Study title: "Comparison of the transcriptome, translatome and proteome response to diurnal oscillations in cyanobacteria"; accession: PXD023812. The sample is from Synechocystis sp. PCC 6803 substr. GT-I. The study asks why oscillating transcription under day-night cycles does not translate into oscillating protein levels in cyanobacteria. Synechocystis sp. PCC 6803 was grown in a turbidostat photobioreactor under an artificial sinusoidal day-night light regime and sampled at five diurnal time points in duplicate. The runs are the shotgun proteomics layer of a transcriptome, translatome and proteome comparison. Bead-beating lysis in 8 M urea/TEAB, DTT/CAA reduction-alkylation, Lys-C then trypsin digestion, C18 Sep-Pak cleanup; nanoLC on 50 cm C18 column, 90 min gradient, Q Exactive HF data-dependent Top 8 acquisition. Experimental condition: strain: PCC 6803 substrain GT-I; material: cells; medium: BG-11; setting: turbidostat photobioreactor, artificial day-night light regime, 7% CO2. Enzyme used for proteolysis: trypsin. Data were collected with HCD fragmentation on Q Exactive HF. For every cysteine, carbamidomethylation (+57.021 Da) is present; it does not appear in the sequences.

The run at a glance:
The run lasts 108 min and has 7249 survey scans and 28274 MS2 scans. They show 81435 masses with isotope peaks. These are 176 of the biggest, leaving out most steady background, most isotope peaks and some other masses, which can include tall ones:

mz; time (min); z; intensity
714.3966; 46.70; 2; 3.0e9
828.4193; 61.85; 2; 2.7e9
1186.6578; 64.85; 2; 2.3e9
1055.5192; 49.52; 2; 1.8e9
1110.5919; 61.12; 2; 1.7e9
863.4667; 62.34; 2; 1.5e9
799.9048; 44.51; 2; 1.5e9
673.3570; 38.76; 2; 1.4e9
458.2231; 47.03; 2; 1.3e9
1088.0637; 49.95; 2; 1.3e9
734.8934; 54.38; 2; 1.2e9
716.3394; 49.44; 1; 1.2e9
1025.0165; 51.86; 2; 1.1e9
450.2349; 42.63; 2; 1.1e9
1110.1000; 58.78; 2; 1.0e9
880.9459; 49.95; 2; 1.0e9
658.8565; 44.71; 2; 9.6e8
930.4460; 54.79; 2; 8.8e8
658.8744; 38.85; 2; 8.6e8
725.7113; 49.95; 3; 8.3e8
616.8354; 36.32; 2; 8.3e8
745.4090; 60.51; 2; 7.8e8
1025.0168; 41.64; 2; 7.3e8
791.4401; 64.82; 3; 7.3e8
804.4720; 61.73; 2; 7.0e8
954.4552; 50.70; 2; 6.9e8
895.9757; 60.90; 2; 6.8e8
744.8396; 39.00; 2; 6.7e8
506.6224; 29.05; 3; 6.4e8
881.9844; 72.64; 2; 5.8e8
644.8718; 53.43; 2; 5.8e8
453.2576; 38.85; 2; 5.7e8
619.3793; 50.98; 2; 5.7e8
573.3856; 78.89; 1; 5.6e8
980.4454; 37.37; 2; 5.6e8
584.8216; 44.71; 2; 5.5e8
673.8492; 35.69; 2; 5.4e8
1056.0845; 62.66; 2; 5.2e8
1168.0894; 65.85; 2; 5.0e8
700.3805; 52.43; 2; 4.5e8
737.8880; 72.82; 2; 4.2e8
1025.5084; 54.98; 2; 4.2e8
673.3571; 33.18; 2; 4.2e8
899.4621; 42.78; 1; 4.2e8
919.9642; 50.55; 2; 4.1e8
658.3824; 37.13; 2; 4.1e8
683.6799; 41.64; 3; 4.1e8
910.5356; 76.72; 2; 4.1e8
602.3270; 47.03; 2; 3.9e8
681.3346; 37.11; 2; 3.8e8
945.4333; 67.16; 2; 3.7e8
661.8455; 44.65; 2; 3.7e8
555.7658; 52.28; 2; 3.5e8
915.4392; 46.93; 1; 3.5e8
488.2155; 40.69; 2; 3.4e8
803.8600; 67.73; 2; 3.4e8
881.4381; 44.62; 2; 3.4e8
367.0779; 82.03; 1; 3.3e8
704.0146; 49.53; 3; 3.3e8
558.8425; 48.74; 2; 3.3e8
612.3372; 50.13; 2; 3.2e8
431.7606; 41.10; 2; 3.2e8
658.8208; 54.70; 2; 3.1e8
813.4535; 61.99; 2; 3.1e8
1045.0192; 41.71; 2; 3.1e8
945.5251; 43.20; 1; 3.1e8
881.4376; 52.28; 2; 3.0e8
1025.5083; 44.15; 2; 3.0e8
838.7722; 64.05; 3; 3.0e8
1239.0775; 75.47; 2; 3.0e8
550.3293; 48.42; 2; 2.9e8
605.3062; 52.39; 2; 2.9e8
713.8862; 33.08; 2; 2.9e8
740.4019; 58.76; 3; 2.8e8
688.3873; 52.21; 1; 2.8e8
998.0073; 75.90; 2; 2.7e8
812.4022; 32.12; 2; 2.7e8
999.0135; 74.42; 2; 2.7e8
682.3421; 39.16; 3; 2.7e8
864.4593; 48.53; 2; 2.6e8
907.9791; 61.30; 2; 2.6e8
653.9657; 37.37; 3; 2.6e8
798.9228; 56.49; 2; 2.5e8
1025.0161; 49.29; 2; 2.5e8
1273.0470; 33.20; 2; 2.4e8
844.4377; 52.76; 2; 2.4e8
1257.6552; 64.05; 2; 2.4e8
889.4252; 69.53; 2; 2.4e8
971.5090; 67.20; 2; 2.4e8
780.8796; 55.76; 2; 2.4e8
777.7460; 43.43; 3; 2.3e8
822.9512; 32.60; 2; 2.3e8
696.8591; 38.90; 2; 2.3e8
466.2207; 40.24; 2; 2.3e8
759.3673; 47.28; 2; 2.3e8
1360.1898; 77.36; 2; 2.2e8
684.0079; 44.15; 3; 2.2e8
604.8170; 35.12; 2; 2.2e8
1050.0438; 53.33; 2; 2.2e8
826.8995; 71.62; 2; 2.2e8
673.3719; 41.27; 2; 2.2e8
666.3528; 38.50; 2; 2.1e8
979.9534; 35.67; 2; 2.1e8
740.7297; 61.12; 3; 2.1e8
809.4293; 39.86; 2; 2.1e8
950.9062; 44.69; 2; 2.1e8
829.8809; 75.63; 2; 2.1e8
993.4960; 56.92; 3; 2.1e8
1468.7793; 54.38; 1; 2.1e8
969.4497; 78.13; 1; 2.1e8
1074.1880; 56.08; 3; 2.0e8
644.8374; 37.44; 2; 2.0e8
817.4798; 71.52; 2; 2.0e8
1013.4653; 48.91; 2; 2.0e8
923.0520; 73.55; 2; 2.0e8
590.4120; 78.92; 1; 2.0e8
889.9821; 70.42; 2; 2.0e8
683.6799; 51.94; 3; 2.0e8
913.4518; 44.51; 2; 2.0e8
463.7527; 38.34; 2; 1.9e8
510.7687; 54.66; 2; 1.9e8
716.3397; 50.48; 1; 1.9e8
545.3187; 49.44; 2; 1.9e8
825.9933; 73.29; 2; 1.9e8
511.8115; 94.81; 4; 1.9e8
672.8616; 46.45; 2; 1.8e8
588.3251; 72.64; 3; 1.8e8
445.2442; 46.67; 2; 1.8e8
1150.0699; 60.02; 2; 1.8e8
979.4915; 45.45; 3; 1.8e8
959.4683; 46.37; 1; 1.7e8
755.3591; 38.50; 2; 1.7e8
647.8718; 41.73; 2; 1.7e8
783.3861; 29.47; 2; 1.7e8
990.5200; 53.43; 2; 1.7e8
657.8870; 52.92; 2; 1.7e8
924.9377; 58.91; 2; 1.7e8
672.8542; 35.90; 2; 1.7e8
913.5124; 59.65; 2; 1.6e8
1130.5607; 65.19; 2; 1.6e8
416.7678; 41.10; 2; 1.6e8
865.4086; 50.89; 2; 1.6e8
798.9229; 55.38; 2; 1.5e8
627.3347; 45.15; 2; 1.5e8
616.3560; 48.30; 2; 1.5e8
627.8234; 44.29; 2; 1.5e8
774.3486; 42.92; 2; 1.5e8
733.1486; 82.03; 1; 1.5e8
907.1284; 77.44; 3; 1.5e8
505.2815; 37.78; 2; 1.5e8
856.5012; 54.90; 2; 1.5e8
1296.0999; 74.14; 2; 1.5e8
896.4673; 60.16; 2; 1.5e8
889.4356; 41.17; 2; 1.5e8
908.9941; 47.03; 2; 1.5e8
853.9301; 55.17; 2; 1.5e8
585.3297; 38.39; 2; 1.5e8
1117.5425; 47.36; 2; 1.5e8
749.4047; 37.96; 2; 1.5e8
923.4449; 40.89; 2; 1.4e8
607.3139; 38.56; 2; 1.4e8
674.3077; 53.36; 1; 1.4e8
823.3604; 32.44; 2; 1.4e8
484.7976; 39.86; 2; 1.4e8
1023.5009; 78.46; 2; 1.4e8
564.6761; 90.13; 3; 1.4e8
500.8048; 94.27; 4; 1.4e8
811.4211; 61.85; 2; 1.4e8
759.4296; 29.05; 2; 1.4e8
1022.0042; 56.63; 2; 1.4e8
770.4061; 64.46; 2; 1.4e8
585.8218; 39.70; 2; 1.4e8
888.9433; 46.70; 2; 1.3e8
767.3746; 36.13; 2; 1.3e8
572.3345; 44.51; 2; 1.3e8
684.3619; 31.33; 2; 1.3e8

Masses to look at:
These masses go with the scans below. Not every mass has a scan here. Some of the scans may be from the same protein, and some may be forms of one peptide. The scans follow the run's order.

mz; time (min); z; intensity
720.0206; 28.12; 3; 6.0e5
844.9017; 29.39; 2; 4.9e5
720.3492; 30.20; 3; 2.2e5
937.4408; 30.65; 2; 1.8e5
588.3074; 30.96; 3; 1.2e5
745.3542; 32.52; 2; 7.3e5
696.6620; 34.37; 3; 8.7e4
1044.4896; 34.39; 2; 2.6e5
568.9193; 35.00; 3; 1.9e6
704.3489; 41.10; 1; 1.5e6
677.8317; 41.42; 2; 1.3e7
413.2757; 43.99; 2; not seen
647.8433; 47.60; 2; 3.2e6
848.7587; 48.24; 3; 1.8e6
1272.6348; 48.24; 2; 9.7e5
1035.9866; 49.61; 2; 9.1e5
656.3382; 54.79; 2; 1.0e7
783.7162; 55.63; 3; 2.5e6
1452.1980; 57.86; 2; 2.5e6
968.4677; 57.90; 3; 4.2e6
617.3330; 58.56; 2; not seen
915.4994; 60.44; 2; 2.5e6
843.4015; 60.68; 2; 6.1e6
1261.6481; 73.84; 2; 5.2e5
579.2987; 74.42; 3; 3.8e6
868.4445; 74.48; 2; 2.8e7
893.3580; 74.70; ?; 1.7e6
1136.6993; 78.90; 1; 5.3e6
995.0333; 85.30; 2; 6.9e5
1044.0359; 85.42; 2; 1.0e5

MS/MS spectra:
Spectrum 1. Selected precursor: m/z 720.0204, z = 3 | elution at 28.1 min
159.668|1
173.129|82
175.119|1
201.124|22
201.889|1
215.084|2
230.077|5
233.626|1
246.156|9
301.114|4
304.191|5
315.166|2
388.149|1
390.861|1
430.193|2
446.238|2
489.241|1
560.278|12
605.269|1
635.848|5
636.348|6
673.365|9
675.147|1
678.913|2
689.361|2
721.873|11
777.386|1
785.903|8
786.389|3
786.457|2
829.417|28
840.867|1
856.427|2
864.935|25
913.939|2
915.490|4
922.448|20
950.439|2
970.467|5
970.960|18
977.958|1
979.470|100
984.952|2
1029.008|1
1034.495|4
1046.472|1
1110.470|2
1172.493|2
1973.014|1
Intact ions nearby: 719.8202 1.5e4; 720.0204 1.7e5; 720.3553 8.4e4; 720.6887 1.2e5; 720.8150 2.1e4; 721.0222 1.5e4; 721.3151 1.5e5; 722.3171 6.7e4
Sequences that fit:
1) TVNDASQGDRQAELINAEAR | confident
From: CyanoP (psbP, P73952)
What each peak is:
173.13	a2
175.12	y1
201.12	b2
230.08	internal ND
246.16	y2
301.11	internal NDA
315.17	b3
388.15	internal NDAS
430.19	b4
446.24	y4
560.28	y5
635.85	y11++
636.35	y11++ isotope
673.37	y6
721.87	y13++
777.39	y14-NH3++
785.90	y14++
829.42	y15++
856.43	y16-NH3++
864.94	y16++
913.94	y17-NH3++
915.49	y8
922.45	y17++
970.47	y18-H2O++
970.96	y18-NH3++
979.47	y18++
1029.01	y19++

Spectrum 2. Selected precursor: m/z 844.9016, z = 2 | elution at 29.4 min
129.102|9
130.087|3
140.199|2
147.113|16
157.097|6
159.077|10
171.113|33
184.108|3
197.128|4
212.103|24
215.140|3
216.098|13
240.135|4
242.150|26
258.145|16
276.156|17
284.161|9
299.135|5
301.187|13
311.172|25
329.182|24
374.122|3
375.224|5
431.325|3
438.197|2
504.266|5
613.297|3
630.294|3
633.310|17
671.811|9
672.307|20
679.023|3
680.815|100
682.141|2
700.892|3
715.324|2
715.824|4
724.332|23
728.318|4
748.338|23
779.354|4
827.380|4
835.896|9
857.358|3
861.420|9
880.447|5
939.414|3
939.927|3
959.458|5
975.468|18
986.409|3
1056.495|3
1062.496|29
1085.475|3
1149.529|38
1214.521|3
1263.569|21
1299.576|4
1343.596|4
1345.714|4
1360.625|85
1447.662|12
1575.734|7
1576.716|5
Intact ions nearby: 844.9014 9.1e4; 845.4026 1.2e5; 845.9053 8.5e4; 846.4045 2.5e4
Sequences that fit:
1) IGASPNSSNIDEEVEK | confident
From: Phosphomethylpyrimidine synthase (thiC, Q55894)
What each peak is:
129.10	y1-H2O
130.09	y1-NH3
147.11	y1
159.08	internal AS
171.11	b2
184.11	internal PN-CO
212.10	internal PN
216.10	internal GAS
242.15	b3
258.15	y2-H2O
276.16	y2
299.14	internal SPN
301.19	a4
311.17	b4-H2O
329.18	b4
374.12	internal DEE
375.22	y3
504.27	y4
613.30	internal PNSSNI
633.31	y5
671.81	y12-H2O++
672.31	y12-NH3++
680.82	y12++
715.32	y13-H2O++
715.82	y13-NH3++
724.33	y13++
748.34	y6
779.35	y15-H2O++
835.90	precursor-H2O++
861.42	y7
975.47	y8
1056.50	b11
1062.50	y9
1149.53	y10
1263.57	y11
1343.60	y12-NH3
1360.63	y12
1447.66	y13

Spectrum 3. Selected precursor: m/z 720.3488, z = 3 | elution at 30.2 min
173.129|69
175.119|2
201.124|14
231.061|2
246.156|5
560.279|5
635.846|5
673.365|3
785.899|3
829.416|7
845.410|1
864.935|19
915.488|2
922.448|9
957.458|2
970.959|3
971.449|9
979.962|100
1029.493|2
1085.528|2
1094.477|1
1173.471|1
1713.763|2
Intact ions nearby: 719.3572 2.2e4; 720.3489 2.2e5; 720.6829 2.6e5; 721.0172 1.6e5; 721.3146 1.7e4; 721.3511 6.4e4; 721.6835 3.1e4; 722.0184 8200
Relative to scan 1, this peptide measures about 0.99 Da heavier. The peaks in common include that scan's y5, y6, y8, y11++, y14++, y15++, y16++ and y17++. Shifted by that mass, divided by the ion's charge: scan 1's y18++ to 979.96, y19++ to 1029.49.
Sequences that fit:
1) TVN[Deamidated]DASQGDRQAELINAEAR | confident
From: CyanoP (psbP, P73952)
What each peak is:
173.13	a2
175.12	y1
201.12	b2
231.06	internal N[Deamidated]D
246.16	y2
560.28	y5
635.85	y11++
673.37	y6
785.90	y14++
829.42	y15++
864.94	y16++
915.49	y8
922.45	y17++
970.96	y18-H2O++
971.45	y18-NH3++
979.96	y18++
1029.49	y19++

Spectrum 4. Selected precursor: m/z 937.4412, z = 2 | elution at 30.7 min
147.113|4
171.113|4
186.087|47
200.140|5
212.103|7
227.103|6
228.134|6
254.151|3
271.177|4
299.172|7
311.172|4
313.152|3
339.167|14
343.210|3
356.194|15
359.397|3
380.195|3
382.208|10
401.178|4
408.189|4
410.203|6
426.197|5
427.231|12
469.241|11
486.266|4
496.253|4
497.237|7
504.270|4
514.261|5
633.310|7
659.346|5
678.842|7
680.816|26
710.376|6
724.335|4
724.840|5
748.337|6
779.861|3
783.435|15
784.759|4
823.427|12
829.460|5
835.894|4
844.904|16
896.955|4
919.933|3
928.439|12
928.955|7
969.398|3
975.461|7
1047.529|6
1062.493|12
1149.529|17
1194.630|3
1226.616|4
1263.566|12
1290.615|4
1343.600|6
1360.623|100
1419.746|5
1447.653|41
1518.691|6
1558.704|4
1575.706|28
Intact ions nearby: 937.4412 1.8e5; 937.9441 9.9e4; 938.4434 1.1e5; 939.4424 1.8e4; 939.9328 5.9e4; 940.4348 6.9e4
Relative to scan 2, this peptide measures about 185.08 Da heavier. Shared peaks include scan 2's y8, y9, y10, y11, y12, y12++, y13 and y13++. Shifted by that mass: that scan's b2 to 356.19 (b4 here), b3 to 427.23 (b5 here), b4 to 514.26 (b6 here).
Sequences that fit:
1) ANIGASPNSSNIDEEVEK | confident
From: Phosphomethylpyrimidine synthase (thiC, Q55894)
What each peak is:
147.11	y1
171.11	internal IG
186.09	b2
200.14	internal NI-CO
212.10	internal PN
228.13	internal NI
271.18	a3
299.17	b3
313.15	internal GASP
339.17	b4-NH3
356.19	b4
410.20	b5-NH3
427.23	b5
486.27	a6
496.25	b6-H2O
497.24	b6-NH3
504.27	y4
514.26	b6
633.31	y5
680.82	y12++
724.34	y13++
724.84	y13++ isotope
748.34	y6
835.89	y16-H2O++
844.90	y16++
928.44	precursor-H2O++
975.46	y8
1062.49	y9
1149.53	y10
1263.57	y11
1343.60	y12-NH3
1360.62	y12
1447.65	y13
1518.69	y14
1575.71	y15

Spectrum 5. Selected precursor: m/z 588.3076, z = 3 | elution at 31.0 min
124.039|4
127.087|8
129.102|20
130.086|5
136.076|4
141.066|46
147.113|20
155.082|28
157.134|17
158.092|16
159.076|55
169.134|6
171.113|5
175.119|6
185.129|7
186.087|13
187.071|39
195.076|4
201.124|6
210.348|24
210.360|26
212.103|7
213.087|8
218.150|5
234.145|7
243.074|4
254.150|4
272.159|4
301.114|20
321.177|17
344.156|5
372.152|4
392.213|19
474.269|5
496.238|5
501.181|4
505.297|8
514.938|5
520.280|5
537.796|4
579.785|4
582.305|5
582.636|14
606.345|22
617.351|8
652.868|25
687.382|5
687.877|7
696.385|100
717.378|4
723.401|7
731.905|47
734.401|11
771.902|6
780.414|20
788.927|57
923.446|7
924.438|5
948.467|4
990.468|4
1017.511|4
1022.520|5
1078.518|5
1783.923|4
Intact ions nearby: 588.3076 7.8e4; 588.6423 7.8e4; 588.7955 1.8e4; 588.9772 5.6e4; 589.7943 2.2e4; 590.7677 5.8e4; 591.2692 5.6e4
Sequences that fit:
1) GENASARPVFQTIASSK | confident
From: Sll1384 protein (sll1384, P74157)
What each peak is:
129.10	y1-H2O
130.09	y1-NH3
147.11	y1
157.13	internal IA-CO
158.09	internal NA-CO
159.08	a2
185.13	internal IA
186.09	internal NA
187.07	b2
234.15	y2
254.15	internal IAS-H2O
272.16	internal IAS
301.11	b3
321.18	y3
344.16	a4
372.15	b4
392.21	y4
505.30	y5
582.31	precursor-H2O+++
582.64	precursor-NH3+++
606.35	y6
617.35	y11++
652.87	y12++
687.38	y13-H2O++
687.88	y13-NH3++
696.39	y13++
717.38	y7-NH3
731.91	y14++
734.40	y7
780.41	y15-NH3++
788.93	y15++

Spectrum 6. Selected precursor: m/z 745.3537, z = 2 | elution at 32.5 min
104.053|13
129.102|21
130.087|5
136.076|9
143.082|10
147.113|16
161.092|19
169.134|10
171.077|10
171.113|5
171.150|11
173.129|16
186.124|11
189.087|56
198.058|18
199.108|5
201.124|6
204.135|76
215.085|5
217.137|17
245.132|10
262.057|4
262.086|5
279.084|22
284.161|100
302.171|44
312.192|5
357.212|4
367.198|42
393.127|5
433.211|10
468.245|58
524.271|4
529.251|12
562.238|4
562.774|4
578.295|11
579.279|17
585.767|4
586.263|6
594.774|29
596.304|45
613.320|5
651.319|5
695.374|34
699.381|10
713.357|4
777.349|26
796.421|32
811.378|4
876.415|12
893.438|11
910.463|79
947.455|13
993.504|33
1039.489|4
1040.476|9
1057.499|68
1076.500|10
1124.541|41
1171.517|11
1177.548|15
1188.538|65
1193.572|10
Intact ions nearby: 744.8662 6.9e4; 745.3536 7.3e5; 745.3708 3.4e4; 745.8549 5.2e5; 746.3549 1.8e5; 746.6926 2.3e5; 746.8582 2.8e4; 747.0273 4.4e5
Sequences that fit:
1) TSIMM[Oxidation]NTVQTYGK | confident
From: Slr0607 protein (slr0607, P74754)
What each peak is:
104.05	Imm-M
129.10	y1-H2O
130.09	y1-NH3
136.08	Imm-Y
147.11	y1
161.09	a2
171.08	b2-H2O
173.13	internal SI-CO
186.12	y2-H2O
189.09	b2
201.12	internal SI
204.14	y2
217.14	internal IM-CO
245.13	internal IM
262.09	internal M[Oxidation]N
279.08	internal MM[Oxidation]
284.16	b3-H2O
302.17	b3
367.20	y3
393.13	internal MM[Oxidation]N
433.21	b4
468.25	y4
529.25	y9++
562.24	b5-H2O
562.77	y10-CH4SO++
578.30	y5-H2O
579.28	y5-NH3
585.77	y10-H2O++
586.26	y10-NH3++
594.77	y10++
596.30	y5
651.32	y11++
695.37	y6
713.36	precursor-CH4SO++
796.42	y7
893.44	y8-NH3
910.46	y8
993.50	y9-CH4SO
1039.49	y9-H2O
1040.48	y9-NH3
1057.50	y9
1124.54	y10-CH4SO
1171.52	y10-NH3
1188.54	y10

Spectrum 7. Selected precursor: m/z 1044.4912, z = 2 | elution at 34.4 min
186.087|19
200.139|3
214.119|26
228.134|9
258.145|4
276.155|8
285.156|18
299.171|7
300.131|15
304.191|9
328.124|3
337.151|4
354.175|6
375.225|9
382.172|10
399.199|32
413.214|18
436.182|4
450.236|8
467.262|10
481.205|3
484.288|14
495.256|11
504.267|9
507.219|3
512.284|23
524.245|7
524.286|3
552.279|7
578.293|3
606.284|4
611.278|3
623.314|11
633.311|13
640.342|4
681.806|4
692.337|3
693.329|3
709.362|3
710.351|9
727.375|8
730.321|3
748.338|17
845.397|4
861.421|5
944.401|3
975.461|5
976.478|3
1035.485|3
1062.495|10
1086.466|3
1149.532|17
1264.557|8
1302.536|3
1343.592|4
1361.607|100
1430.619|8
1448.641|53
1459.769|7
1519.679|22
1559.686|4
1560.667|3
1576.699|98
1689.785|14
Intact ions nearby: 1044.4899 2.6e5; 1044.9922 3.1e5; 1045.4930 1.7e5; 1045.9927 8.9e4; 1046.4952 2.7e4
Relative to scan 4, this peptide measures about 214.10 Da heavier. The peaks in common include that scan's y4, y5, y6, y8, y9 and y10.
Sequences that fit:
1) VNANIGASPN[Deamidated]SSNIDEEVEK | confident
From: Phosphomethylpyrimidine synthase (thiC, Q55894)
What each peak is:
186.09	internal NA
200.14	internal NI-CO
214.12	b2
228.13	internal NI
258.15	y2-H2O
276.16	y2
285.16	b3
299.17	internal ANI
300.13	internal NAN
375.23	y3
382.17	b4-NH3
399.20	b4
413.21	internal NANI
484.29	a5
495.26	b5-NH3
504.27	y4
512.28	b5
552.28	b6-NH3
623.31	b7-NH3
633.31	y5
640.34	b7
709.36	b8-H2O
710.35	b8-NH3
727.38	b8
730.32	y6-H2O
748.34	y6
845.40	y16++
861.42	y7
975.46	y8
1035.49	precursor-H2O++
1062.50	y9
1149.53	y10
1264.56	y11
1343.59	y12-H2O
1361.61	y12
1430.62	y13-H2O
1448.64	y13
1519.68	y14
1559.69	y15-NH3
1576.70	y15
1689.79	y16

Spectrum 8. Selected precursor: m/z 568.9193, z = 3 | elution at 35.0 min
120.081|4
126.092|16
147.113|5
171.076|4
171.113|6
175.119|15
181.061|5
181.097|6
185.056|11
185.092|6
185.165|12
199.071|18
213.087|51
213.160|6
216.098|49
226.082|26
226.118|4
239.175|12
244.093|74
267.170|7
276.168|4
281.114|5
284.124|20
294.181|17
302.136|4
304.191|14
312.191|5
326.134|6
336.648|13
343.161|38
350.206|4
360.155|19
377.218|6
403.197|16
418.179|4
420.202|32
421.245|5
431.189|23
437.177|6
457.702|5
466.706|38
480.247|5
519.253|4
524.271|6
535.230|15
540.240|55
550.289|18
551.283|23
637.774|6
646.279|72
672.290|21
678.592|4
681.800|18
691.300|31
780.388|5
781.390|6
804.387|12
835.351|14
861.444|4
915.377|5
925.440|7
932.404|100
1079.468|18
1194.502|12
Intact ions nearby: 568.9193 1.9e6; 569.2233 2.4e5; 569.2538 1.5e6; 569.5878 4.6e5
Sequences that fit:
1) NEVAPDFPYHDGGMR | confident
From: Sll1785 protein (sll1785, P73600)
What each peak is:
120.08	Imm-F
171.11	internal VA
175.12	y1
185.09	internal PD-CO
213.09	internal PD
216.10	a2
226.08	b2-H2O
244.09	b2
284.12	internal APD
326.13	b3-NH3
336.65	y6++
343.16	b3
360.16	internal PDF
418.18	y7++
420.20	y4
431.19	internal APDF
457.70	y8-H2O++
466.71	y8++
535.23	y5
540.24	y9++
646.28	y11++
672.29	y6
681.80	y12++
691.30	b13-H2O++
835.35	y7
915.38	y8-NH3
932.40	y8
1079.47	y9
1194.50	y10

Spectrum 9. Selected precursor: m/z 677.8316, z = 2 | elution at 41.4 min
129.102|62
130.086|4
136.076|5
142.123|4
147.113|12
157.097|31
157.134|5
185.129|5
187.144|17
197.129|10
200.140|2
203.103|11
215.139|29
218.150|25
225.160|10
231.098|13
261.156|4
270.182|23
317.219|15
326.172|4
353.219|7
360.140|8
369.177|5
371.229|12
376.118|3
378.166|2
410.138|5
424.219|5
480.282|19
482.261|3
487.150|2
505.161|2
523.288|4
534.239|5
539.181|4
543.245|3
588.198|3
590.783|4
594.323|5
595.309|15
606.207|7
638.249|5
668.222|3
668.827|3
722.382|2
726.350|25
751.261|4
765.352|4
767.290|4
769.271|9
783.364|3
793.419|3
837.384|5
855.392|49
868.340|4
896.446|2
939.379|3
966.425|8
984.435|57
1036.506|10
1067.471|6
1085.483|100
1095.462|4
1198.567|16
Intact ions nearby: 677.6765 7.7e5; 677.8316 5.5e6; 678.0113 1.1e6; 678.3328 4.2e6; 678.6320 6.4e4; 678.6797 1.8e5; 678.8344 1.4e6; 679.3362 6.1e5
Sequences that fit:
1) GVITEEMDYVAK | confident
From: Phosphomethylpyrimidine synthase (thiC, Q55894)
What each peak is:
129.10	a2
130.09	y1-NH3
136.08	Imm-Y
147.11	y1
157.10	b2
187.14	internal IT-CO
197.13	internal IT-H2O
200.14	y2-H2O
203.10	internal TE-CO
215.14	internal IT
218.15	y2
231.10	internal TE
270.18	b3
317.22	y3
353.22	b4-H2O
360.14	internal TEE
371.23	b4
376.12	internal EMD
378.17	internal DYV
410.14	internal MDY
480.28	y4
482.26	b5-H2O
505.16	internal EEMD
534.24	y9-H2O++
539.18	internal EMDY
543.25	y9++
590.78	y10-H2O++
595.31	y5
668.83	precursor-H2O++
726.35	y6
837.38	y7-H2O
855.39	y7
966.43	y8-H2O
984.44	y8
1067.47	y9-H2O
1085.48	y9
1198.57	y10

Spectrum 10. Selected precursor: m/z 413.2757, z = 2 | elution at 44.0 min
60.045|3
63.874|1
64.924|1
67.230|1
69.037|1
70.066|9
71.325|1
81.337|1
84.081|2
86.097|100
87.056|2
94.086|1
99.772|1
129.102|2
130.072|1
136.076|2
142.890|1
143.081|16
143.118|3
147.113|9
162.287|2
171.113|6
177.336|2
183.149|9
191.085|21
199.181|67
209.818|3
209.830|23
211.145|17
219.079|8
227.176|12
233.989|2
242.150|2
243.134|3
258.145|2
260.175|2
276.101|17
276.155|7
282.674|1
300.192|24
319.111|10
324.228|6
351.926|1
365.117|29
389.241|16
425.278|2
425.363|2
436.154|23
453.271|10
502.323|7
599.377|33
Sequences that fit:
1) IIPLLEK | confident
From: Glucokinase (glk, Q55855)
What each peak is:
70.07	Imm-P
84.08	Imm-K-NH3
86.10	Imm-L/I
129.10	y1-H2O
147.11	y1
183.15	internal IP-CO
199.18	a2
211.15	internal IP
227.18	b2
243.13	internal LE
258.15	y2-H2O
276.16	y2
300.19	y5++
324.23	b3
389.24	y3
453.27	internal PLLE
502.32	y4
599.38	y5

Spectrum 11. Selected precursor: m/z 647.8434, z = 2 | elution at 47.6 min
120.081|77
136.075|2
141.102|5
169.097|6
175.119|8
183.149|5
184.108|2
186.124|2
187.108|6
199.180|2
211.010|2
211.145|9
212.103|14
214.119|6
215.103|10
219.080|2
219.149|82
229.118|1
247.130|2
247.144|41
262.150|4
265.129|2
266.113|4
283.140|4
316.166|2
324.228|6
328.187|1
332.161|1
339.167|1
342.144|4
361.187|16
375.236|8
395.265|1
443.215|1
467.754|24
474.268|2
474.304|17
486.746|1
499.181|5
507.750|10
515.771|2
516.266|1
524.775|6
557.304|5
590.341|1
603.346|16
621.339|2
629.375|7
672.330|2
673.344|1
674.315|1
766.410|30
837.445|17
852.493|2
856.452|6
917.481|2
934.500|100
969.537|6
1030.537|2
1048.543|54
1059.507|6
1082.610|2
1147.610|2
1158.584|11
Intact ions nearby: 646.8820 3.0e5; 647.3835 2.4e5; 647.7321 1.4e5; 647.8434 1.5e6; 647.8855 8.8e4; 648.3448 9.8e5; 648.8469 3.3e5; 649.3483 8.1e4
Sequences that fit:
1) FVNPAYEVLSR | confident
From: Sll1384 protein (sll1384, P74157)
What each peak is:
120.08	Imm-F
136.08	Imm-Y
141.10	internal PA-CO
169.10	internal PA
175.12	y1
184.11	internal NP-CO
186.12	internal VN-CO
212.10	internal NP
214.12	internal VN
219.15	a2
229.12	internal EV
247.14	b2
262.15	y2
283.14	internal NPA
332.16	internal PAY
361.19	b3
375.24	y3
467.75	y8++
474.30	y4
515.77	y9-H2O++
516.27	y9-NH3++
524.78	y9++
603.35	y5
766.41	y6
837.45	y7
917.48	y8-NH3
934.50	y8
1030.54	y9-H2O
1048.54	y9
1147.61	y10

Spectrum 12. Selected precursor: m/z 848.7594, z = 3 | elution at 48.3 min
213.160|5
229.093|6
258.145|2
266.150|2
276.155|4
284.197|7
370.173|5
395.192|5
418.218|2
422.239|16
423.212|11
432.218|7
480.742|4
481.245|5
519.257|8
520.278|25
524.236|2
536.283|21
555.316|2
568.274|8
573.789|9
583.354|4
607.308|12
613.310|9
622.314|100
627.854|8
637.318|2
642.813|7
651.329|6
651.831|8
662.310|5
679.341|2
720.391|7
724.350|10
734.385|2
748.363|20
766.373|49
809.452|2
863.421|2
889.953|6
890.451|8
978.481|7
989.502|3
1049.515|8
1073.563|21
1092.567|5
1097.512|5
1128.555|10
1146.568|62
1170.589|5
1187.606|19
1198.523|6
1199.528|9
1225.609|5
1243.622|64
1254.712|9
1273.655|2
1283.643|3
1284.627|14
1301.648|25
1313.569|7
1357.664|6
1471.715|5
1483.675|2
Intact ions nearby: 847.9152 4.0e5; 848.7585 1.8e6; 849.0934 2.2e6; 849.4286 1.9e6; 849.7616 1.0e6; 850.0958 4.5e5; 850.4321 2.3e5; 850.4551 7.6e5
Sequences that fit:
1) SPQGPTPTPPINNPPAEELSPFEK | probable
2) PSQGPTPTPPINNPPAEELSPFEK | unlikely
These differ by one swap of neighbours.
From: Sll1384 protein (sll1384, P74157)
What each peak is for the first candidate:
229.09	internal NN
258.15	y2-H2O
266.15	internal PPA
276.16	y2
370.17	b4
395.19	internal PPAE
422.24	internal PPIN
480.74	y8-H2O++
481.25	y8-H2O++ isotope
520.28	y4
524.24	internal PPAEE
536.28	internal PPINN
568.27	b6
573.79	y10++
607.31	y5
613.31	y11-H2O++
622.31	y11++
637.32	internal PPAEEL
679.34	y12++
720.39	y6
748.36	b8-H2O
766.37	b8
863.42	b9
889.95	y16++
890.45	y16++ isotope
978.48	y8
1049.52	y9
1073.56	b11
1128.56	y10-H2O
1146.57	y10
1170.59	b12-NH3
1187.61	b12
1225.61	y11-H2O
1243.62	y11
1273.66	a13
1283.64	b13-H2O
1284.63	b13-NH3
1301.65	b13
1357.66	y12
1471.72	y13

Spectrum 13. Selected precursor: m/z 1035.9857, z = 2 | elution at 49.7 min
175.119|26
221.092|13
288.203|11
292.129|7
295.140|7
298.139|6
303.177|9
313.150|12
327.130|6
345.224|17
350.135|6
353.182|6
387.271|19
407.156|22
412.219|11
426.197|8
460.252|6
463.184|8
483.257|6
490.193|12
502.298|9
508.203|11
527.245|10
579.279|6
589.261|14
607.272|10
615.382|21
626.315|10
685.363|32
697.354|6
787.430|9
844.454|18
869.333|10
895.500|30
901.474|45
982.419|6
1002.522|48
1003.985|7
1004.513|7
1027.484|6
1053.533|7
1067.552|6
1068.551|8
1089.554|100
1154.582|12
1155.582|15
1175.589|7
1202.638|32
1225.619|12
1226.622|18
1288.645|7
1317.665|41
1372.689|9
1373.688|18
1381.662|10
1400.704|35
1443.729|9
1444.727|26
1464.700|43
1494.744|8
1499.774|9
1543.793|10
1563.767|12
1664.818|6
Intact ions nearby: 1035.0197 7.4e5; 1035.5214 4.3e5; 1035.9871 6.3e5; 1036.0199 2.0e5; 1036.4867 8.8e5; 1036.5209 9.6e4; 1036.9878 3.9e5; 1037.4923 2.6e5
Sequences that fit:
1) YGADTVM[Oxidation]DLSTGGGDLDVIR | confident
From: Phosphomethylpyrimidine synthase (thiC, Q55894)
What each peak is:
175.12	y1
221.09	b2
288.20	y2
292.13	b3
387.27	y3
407.16	b4
463.18	internal DTVM[Oxidation]
490.19	b5-H2O
502.30	y4
508.20	b5
579.28	a6
589.26	b6-H2O
607.27	b6
615.38	y5
787.43	y7
844.45	y8
869.33	b8
901.47	y9
982.42	b9
1002.52	y10
1003.99	precursor-CH4SO++
1089.55	y11
1202.64	y12
1317.67	y13
1400.70	y14-CH4SO
1464.70	y14
1499.77	y15-CH4SO
1563.77	y15
1664.82	y16

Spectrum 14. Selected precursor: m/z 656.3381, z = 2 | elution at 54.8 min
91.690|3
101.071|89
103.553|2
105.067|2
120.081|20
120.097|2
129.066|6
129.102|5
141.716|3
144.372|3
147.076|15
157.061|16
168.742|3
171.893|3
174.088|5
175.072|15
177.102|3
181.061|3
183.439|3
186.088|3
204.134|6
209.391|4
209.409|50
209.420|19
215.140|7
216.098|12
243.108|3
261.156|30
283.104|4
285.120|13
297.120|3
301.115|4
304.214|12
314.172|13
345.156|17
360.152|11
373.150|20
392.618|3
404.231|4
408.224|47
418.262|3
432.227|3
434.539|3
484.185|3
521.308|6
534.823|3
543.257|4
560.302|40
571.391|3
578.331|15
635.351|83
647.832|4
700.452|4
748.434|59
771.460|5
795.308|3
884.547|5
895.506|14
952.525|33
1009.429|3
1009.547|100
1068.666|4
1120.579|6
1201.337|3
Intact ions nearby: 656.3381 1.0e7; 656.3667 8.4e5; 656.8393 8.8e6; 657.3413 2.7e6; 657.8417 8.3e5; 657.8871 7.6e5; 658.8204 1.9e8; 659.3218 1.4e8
Sequences that fit:
1) SSQGGFLGGLFGGK | confident
From: Sll1384 protein (sll1384, P74157)
What each peak is:
101.07	Imm-Q
120.08	Imm-F
129.10	y1-H2O
147.08	a2
157.06	b2-H2O
175.07	b2
186.09	internal QG
204.13	y2
216.10	internal SQ
243.11	internal QGG
261.16	y3
285.12	b3-H2O
360.15	b4
408.22	y4
521.31	y5
578.33	y6
635.35	y7
748.43	y8
895.51	y9
952.53	y10
1009.55	y11
1120.58	y12-NH3
Probably mixed in: LEALLAEPLLTK, 2+, precursor 655.90. Ions: b3 314.17, y7 771.46, y8 884.55, y10 1068.67

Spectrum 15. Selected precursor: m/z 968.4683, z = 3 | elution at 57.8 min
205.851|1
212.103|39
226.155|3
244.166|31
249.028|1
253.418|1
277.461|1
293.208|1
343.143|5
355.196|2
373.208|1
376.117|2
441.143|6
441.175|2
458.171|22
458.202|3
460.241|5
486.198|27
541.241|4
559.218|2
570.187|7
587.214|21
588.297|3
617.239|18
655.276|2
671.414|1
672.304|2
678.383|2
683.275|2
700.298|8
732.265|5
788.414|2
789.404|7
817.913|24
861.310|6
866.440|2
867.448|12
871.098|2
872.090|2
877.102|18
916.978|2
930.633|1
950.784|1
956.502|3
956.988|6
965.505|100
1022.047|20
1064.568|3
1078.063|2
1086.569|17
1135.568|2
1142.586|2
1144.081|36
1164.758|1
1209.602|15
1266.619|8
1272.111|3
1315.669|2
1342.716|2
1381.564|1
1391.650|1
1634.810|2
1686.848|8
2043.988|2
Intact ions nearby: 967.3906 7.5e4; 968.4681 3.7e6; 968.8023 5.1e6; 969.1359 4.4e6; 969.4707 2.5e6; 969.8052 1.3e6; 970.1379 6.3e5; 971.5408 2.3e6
Sequences that fit:
1) [Gln->pyro-Glu]-QYPNMDELPVVGGAGRGDLYSIQSEPK | confident
From: Sll1785 protein (sll1785, P73600)
What each peak is:
212.10	internal PN
226.16	y2-H2O
244.17	y2
343.14	internal PNM
355.20	y3-H2O
373.21	y3
376.12	internal MDE
458.17	internal PNMD
458.20	a4
460.24	y4
486.20	b4
587.21	internal PNMDE
588.30	y5
617.24	b5
700.30	internal PNMDEL
732.27	b6
788.41	y7
789.40	y15++
817.91	y16++
861.31	b7
867.45	y17++
877.10	y25+++
916.98	y18++
956.50	y19-H2O++
956.99	y19-NH3++
965.51	y19++
1022.05	y20++
1064.57	y9
1078.06	y21-NH3++
1086.57	y21++
1135.57	y22-NH3++
1144.08	y22++
1209.60	y23++
1266.62	y24++
1634.81	y16

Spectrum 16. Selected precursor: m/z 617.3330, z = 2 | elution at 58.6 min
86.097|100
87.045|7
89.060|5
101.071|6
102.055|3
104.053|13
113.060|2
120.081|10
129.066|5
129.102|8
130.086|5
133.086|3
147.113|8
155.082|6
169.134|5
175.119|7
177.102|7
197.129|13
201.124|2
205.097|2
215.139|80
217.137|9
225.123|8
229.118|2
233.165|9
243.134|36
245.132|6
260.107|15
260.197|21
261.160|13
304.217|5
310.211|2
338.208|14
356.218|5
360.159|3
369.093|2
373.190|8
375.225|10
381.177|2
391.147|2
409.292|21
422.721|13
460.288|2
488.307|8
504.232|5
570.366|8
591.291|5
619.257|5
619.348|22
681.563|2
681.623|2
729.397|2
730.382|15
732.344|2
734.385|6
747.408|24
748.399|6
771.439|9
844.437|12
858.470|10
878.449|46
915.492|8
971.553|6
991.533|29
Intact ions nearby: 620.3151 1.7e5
Sequences that fit:
1) EIIMQMLDLK | confident
From: Sll1542 protein (sll1542, P74675)
What each peak is:
86.10	Imm-L/I
101.07	Imm-Q
102.06	a1
104.05	Imm-M
129.10	y1-H2O
130.09	y1-NH3
147.11	y1
201.12	internal LD-CO
215.14	a2
217.14	internal IM-CO
225.12	b2-H2O
229.12	internal LD
243.13	b2
245.13	internal IM
260.11	internal MQ
260.20	y2
338.21	b3-H2O
356.22	b3
360.16	internal MLD
373.19	internal IMQ
375.23	y3
391.15	internal MQM
488.31	y4
504.23	internal IMQM
619.35	y5
729.40	y6-H2O
730.38	y6-NH3
747.41	y6
878.45	y7
991.53	y8

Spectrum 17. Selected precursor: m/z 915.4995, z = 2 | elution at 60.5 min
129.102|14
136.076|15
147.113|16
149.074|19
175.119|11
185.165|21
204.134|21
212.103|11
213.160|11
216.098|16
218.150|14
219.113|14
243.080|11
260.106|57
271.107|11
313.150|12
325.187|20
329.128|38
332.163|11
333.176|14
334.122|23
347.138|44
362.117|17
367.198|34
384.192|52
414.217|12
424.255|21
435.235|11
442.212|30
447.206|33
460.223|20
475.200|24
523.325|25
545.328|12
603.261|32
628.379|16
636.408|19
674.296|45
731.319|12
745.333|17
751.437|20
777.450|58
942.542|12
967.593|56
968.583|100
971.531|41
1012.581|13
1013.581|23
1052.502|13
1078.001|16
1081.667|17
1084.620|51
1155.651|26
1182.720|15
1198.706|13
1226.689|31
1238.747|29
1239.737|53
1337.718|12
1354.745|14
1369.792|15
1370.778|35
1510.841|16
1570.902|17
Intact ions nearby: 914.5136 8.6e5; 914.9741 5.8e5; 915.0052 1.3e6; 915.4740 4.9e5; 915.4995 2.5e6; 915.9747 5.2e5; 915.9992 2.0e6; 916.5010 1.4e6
Sequences that fit:
1) MQSLMGTIPVQVVLN[Deamidated]AK | confident
From: Glucokinase (glk, Q55855)
What each peak is:
129.10	y1-H2O
147.11	y1
218.15	y2
243.08	b2-NH3
260.11	b2
325.19	internal PVQ
329.13	b3-H2O
332.16	internal SLM
333.18	y3
347.14	b3
424.26	internal PVQV
442.21	b4-H2O
460.22	b4
523.33	internal PVQVV
545.33	y5
636.41	internal PVQVVL
731.32	b7-H2O
968.58	y9
1081.67	y10
1182.72	y11
1239.74	y12
1370.78	y13
1570.90	y15

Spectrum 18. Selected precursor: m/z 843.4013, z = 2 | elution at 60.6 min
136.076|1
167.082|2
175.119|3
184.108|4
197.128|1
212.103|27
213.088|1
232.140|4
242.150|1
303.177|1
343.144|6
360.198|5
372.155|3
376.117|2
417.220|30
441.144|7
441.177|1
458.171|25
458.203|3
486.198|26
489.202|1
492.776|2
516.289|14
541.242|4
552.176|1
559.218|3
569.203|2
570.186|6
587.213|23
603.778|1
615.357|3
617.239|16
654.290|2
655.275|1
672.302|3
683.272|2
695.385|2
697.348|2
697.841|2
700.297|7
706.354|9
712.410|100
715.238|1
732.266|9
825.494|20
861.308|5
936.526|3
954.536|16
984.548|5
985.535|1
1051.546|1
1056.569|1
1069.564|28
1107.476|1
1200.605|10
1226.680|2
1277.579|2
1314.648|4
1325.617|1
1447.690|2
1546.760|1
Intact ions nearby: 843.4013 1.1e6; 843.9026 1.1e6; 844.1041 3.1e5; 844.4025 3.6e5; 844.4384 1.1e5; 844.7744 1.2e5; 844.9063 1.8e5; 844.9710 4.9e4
Compared with scan 15, this peptide measures about 1217.60 Da lighter. Recurring here: scan 15's b4, b5, b6 and b7. Shifted by that mass: that scan's y16 to 417.22 (y5 here).
Sequences that fit:
1) [Gln->pyro-Glu]-QYPNMDELPVVGGAGR | confident
From: Sll1785 protein (sll1785, P73600)
What each peak is:
136.08	Imm-Y
175.12	y1
184.11	internal PN-CO
197.13	internal PV
212.10	internal PN
232.14	y2
303.18	y3
343.14	internal PNM
360.20	y4
372.16	b3
376.12	internal MDE
417.22	y5
458.17	internal PNMD
458.20	a4
486.20	b4
489.20	internal MDEL
516.29	y6
587.21	internal PNMDE
615.36	y7
617.24	b5
695.39	y8-NH3
697.35	y14-H2O++
697.84	y14-NH3++
700.30	internal PNMDEL
706.35	y14++
712.41	y8
715.24	b6-NH3
732.27	b6
825.49	y9
861.31	b7
936.53	y10-H2O
954.54	y10
1051.55	y11-H2O
1069.56	y11
1200.61	y12
1314.65	y13

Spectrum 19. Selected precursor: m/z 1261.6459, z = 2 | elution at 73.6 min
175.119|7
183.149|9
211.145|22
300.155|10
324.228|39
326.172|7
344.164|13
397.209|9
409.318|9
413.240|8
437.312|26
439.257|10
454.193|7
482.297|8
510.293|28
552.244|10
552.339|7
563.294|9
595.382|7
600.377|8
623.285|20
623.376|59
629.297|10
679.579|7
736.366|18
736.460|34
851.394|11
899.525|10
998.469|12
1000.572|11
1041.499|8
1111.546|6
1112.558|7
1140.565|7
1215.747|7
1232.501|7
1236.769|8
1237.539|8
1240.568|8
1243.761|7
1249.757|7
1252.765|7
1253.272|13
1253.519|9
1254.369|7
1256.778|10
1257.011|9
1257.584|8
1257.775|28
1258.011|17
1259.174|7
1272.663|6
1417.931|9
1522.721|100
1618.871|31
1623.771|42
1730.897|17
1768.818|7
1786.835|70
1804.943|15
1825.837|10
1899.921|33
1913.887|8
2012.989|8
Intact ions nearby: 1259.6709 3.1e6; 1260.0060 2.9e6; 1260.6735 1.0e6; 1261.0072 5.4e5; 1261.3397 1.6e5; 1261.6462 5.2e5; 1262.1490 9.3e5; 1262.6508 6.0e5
Sequences that fit:
1) LADPLLIYTPANEIFDIASCSAK | confident
From: Sll1785 protein (sll1785, P73600)
What each peak is:
183.15	internal PL-CO
211.15	internal PL
300.16	b3
324.23	internal PLL
326.17	internal DPL
397.21	b4
437.31	internal PLLI
439.26	internal DPLL
482.30	a5
510.29	b5
552.24	y5
595.38	a6
600.38	internal PLLIY
623.29	y6
623.38	b6
736.37	y7
736.46	b7
851.39	y8
899.53	b8
998.47	y9
1000.57	b9
1111.55	y10
1112.56	y10 isotope
1522.72	y14
1623.77	y15
1768.82	y16-H2O
1786.84	y16
1899.92	y17
2012.99	y18

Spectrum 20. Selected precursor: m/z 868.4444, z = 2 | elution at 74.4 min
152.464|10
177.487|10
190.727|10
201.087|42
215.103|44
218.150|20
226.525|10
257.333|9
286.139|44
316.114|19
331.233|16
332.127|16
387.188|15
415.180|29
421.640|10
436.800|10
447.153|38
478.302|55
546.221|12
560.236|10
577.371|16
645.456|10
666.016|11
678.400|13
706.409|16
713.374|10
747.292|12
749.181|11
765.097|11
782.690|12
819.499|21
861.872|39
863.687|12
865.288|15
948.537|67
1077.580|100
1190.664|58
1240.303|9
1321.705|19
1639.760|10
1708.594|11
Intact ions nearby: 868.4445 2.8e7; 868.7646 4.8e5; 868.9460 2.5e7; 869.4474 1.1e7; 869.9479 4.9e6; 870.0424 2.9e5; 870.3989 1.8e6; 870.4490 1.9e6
Sequences that fit:
1) VDAEMLEELEVFLAK | confident
From: Phosphomethylpyrimidine synthase (thiC, Q55894)
What each peak is:
201.09	internal AE
215.10	b2
218.15	y2
286.14	b3
316.11	internal DAE
331.23	y3
332.13	internal AEM
387.19	a4
415.18	b4
447.15	internal DAEM
478.30	y4
546.22	b5
577.37	y5
706.41	y6
819.50	y7
948.54	y8
1077.58	y9
1190.66	y10
1321.71	y11

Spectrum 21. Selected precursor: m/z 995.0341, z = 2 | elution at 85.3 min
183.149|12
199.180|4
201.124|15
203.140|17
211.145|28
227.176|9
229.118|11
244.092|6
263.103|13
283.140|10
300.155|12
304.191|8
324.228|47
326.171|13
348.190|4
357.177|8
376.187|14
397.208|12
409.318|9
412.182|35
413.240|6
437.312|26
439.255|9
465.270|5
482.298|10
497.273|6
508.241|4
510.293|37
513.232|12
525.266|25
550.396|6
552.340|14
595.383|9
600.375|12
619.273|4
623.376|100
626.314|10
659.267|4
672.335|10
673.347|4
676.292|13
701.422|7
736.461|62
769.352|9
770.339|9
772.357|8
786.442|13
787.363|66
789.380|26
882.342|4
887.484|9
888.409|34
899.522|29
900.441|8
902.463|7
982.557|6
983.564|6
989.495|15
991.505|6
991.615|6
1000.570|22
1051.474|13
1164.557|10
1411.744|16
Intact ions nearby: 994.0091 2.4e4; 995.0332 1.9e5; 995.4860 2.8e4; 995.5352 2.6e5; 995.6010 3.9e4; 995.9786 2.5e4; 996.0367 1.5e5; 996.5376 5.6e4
Compared with scan 19, this peptide measures about 533.22 Da lighter. Shared peaks include that scan's b3, b4, b5, b6, b7, b8 and b9. Shifted by that mass: scan 19's y7 to 203.14 (y2 here), y14 to 989.50 (y9 here).
Sequences that fit:
1) LADPLLIYTPANEIFDIA | confident
From: Sll1785 protein (sll1785, P73600)
What each peak is:
203.14	y2
283.14	internal PAN
300.16	b3
324.23	internal PLL
326.17	internal DPL
357.18	internal NEI
376.19	internal IFD
397.21	b4
412.18	internal PANE
437.31	internal PLLI
439.26	internal DPLL
482.30	a5
510.29	b5
525.27	internal PANEI
595.38	a6
600.38	internal PLLIY
623.38	b6
672.34	internal PANEIF
701.42	internal PLLIYT
736.46	b7
899.52	b8
982.56	b9-H2O
983.56	b9-H2O isotope
989.50	y9
1000.57	b9
1411.74	b13

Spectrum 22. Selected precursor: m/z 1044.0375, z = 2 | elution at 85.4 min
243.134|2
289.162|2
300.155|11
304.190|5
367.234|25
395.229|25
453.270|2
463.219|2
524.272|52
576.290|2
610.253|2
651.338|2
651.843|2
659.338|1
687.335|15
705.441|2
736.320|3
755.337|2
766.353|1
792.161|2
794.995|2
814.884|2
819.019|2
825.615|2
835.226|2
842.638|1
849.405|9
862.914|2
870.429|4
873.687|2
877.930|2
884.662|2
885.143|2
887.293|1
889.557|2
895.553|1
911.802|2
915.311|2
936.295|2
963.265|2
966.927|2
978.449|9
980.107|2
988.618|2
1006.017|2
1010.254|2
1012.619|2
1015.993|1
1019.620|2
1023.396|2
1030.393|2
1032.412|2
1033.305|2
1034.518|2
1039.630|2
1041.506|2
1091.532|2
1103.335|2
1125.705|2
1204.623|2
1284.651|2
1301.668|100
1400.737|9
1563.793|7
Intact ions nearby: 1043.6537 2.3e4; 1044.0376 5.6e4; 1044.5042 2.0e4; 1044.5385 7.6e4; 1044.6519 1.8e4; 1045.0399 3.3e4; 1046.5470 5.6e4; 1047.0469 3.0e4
Sequences that fit:
1) [Gln->pyro-Glu]-QIGLEYVPLLEICTWNR | confident
From: Sll0914 protein (sll0914, P74310)
What each peak is:
243.13	internal LE
289.16	y2
300.16	internal GLE
367.23	a4
395.23	b4
453.27	internal PLLE
463.22	internal GLEY
524.27	b5
576.29	y4
651.34	y10++
651.84	y10++ isotope
659.34	a6
687.34	b6
736.32	y5
849.41	y6
978.45	y7
1091.53	y8
1204.62	y9
1284.65	y10-NH3
1301.67	y10
1400.74	y11
1563.79	y12

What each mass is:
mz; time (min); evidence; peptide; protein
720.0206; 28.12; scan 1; TVNDASQGDRQAELINAEAR; psbP
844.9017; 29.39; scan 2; IGASPNSSNIDEEVEK; thiC
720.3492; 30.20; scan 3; TVN[Deamidated]DASQGDRQAELINAEAR; psbP
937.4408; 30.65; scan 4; ANIGASPNSSNIDEEVEK; thiC
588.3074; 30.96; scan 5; GENASARPVFQTIASSK; Sll1384 protein (P74157)
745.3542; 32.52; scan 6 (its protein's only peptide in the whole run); TSIMM[Oxidation]NTVQTYGK; Slr0607 protein (P74754) (rests on one peptide)
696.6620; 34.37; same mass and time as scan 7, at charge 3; VNANIGASPN[Deamidated]SSNIDEEVEK; thiC
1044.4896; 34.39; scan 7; VNANIGASPN[Deamidated]SSNIDEEVEK; thiC
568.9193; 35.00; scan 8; NEVAPDFPYHDGGMR; Sll1785 protein (P73600)
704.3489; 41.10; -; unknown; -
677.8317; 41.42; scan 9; GVITEEMDYVAK; thiC
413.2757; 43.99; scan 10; IIPLLEK; glk
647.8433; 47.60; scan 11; FVNPAYEVLSR; Sll1384 protein (P74157)
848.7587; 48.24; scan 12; SPQGPTPTPPINNPPAEELSPFEK; Sll1384 protein (P74157)
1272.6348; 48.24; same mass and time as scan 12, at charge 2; SPQGPTPTPPINNPPAEELSPFEK; Sll1384 protein (P74157)
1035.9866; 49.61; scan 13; YGADTVM[Oxidation]DLSTGGGDLDVIR; thiC
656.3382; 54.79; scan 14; SSQGGFLGGLFGGK; Sll1384 protein (P74157)
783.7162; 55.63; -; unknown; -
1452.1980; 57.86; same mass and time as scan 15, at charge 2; [Gln->pyro-Glu]-QYPNMDELPVVGGAGRGDLYSIQSEPK; Sll1785 protein (P73600)
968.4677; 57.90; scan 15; [Gln->pyro-Glu]-QYPNMDELPVVGGAGRGDLYSIQSEPK; Sll1785 protein (P73600)
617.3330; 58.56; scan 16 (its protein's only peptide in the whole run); EIIMQMLDLK; Sll1542 protein (P74675) (rests on one peptide)
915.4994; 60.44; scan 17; MQSLMGTIPVQVVLN[Deamidated]AK; glk
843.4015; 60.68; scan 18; [Gln->pyro-Glu]-QYPNMDELPVVGGAGR; Sll1785 protein (P73600)
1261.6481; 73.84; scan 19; LADPLLIYTPANEIFDIASCSAK; Sll1785 protein (P73600)
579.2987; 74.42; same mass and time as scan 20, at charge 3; VDAEMLEELEVFLAK; thiC
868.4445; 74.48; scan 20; VDAEMLEELEVFLAK; thiC
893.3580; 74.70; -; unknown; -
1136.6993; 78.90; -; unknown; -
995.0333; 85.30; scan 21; LADPLLIYTPANEIFDIA; Sll1785 protein (P73600)
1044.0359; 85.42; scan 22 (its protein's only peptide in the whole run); [Gln->pyro-Glu]-QIGLEYVPLLEICTWNR; Sll0914 protein (P74310) (rests on one peptide)

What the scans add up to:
- Scans 2, 4, 7, 9, 13 and 20: 6 peptides of Phosphomethylpyrimidine synthase (thiC, Q55894). These scans cover residues 24-35, 77-96, 103-122 and 437-451 of its 459 residues.
- Scans 5, 11, 12 and 14: 4 peptides of Sll1384 protein (sll1384, P74157). These scans cover residues 67-77, 159-175, 186-209 and 299-312 of its 314 residues.
- Scans 8, 15, 18, 19 and 21: 5 peptides of Sll1785 protein (sll1785, P73600). These scans cover residues 46-68, 112-138 and 168-182 of its 268 residues.
- Scans 10 and 17: 2 peptides of Glucokinase (glk, Q55855). These scans cover residues 307-313 and 326-342 of its 355 residues.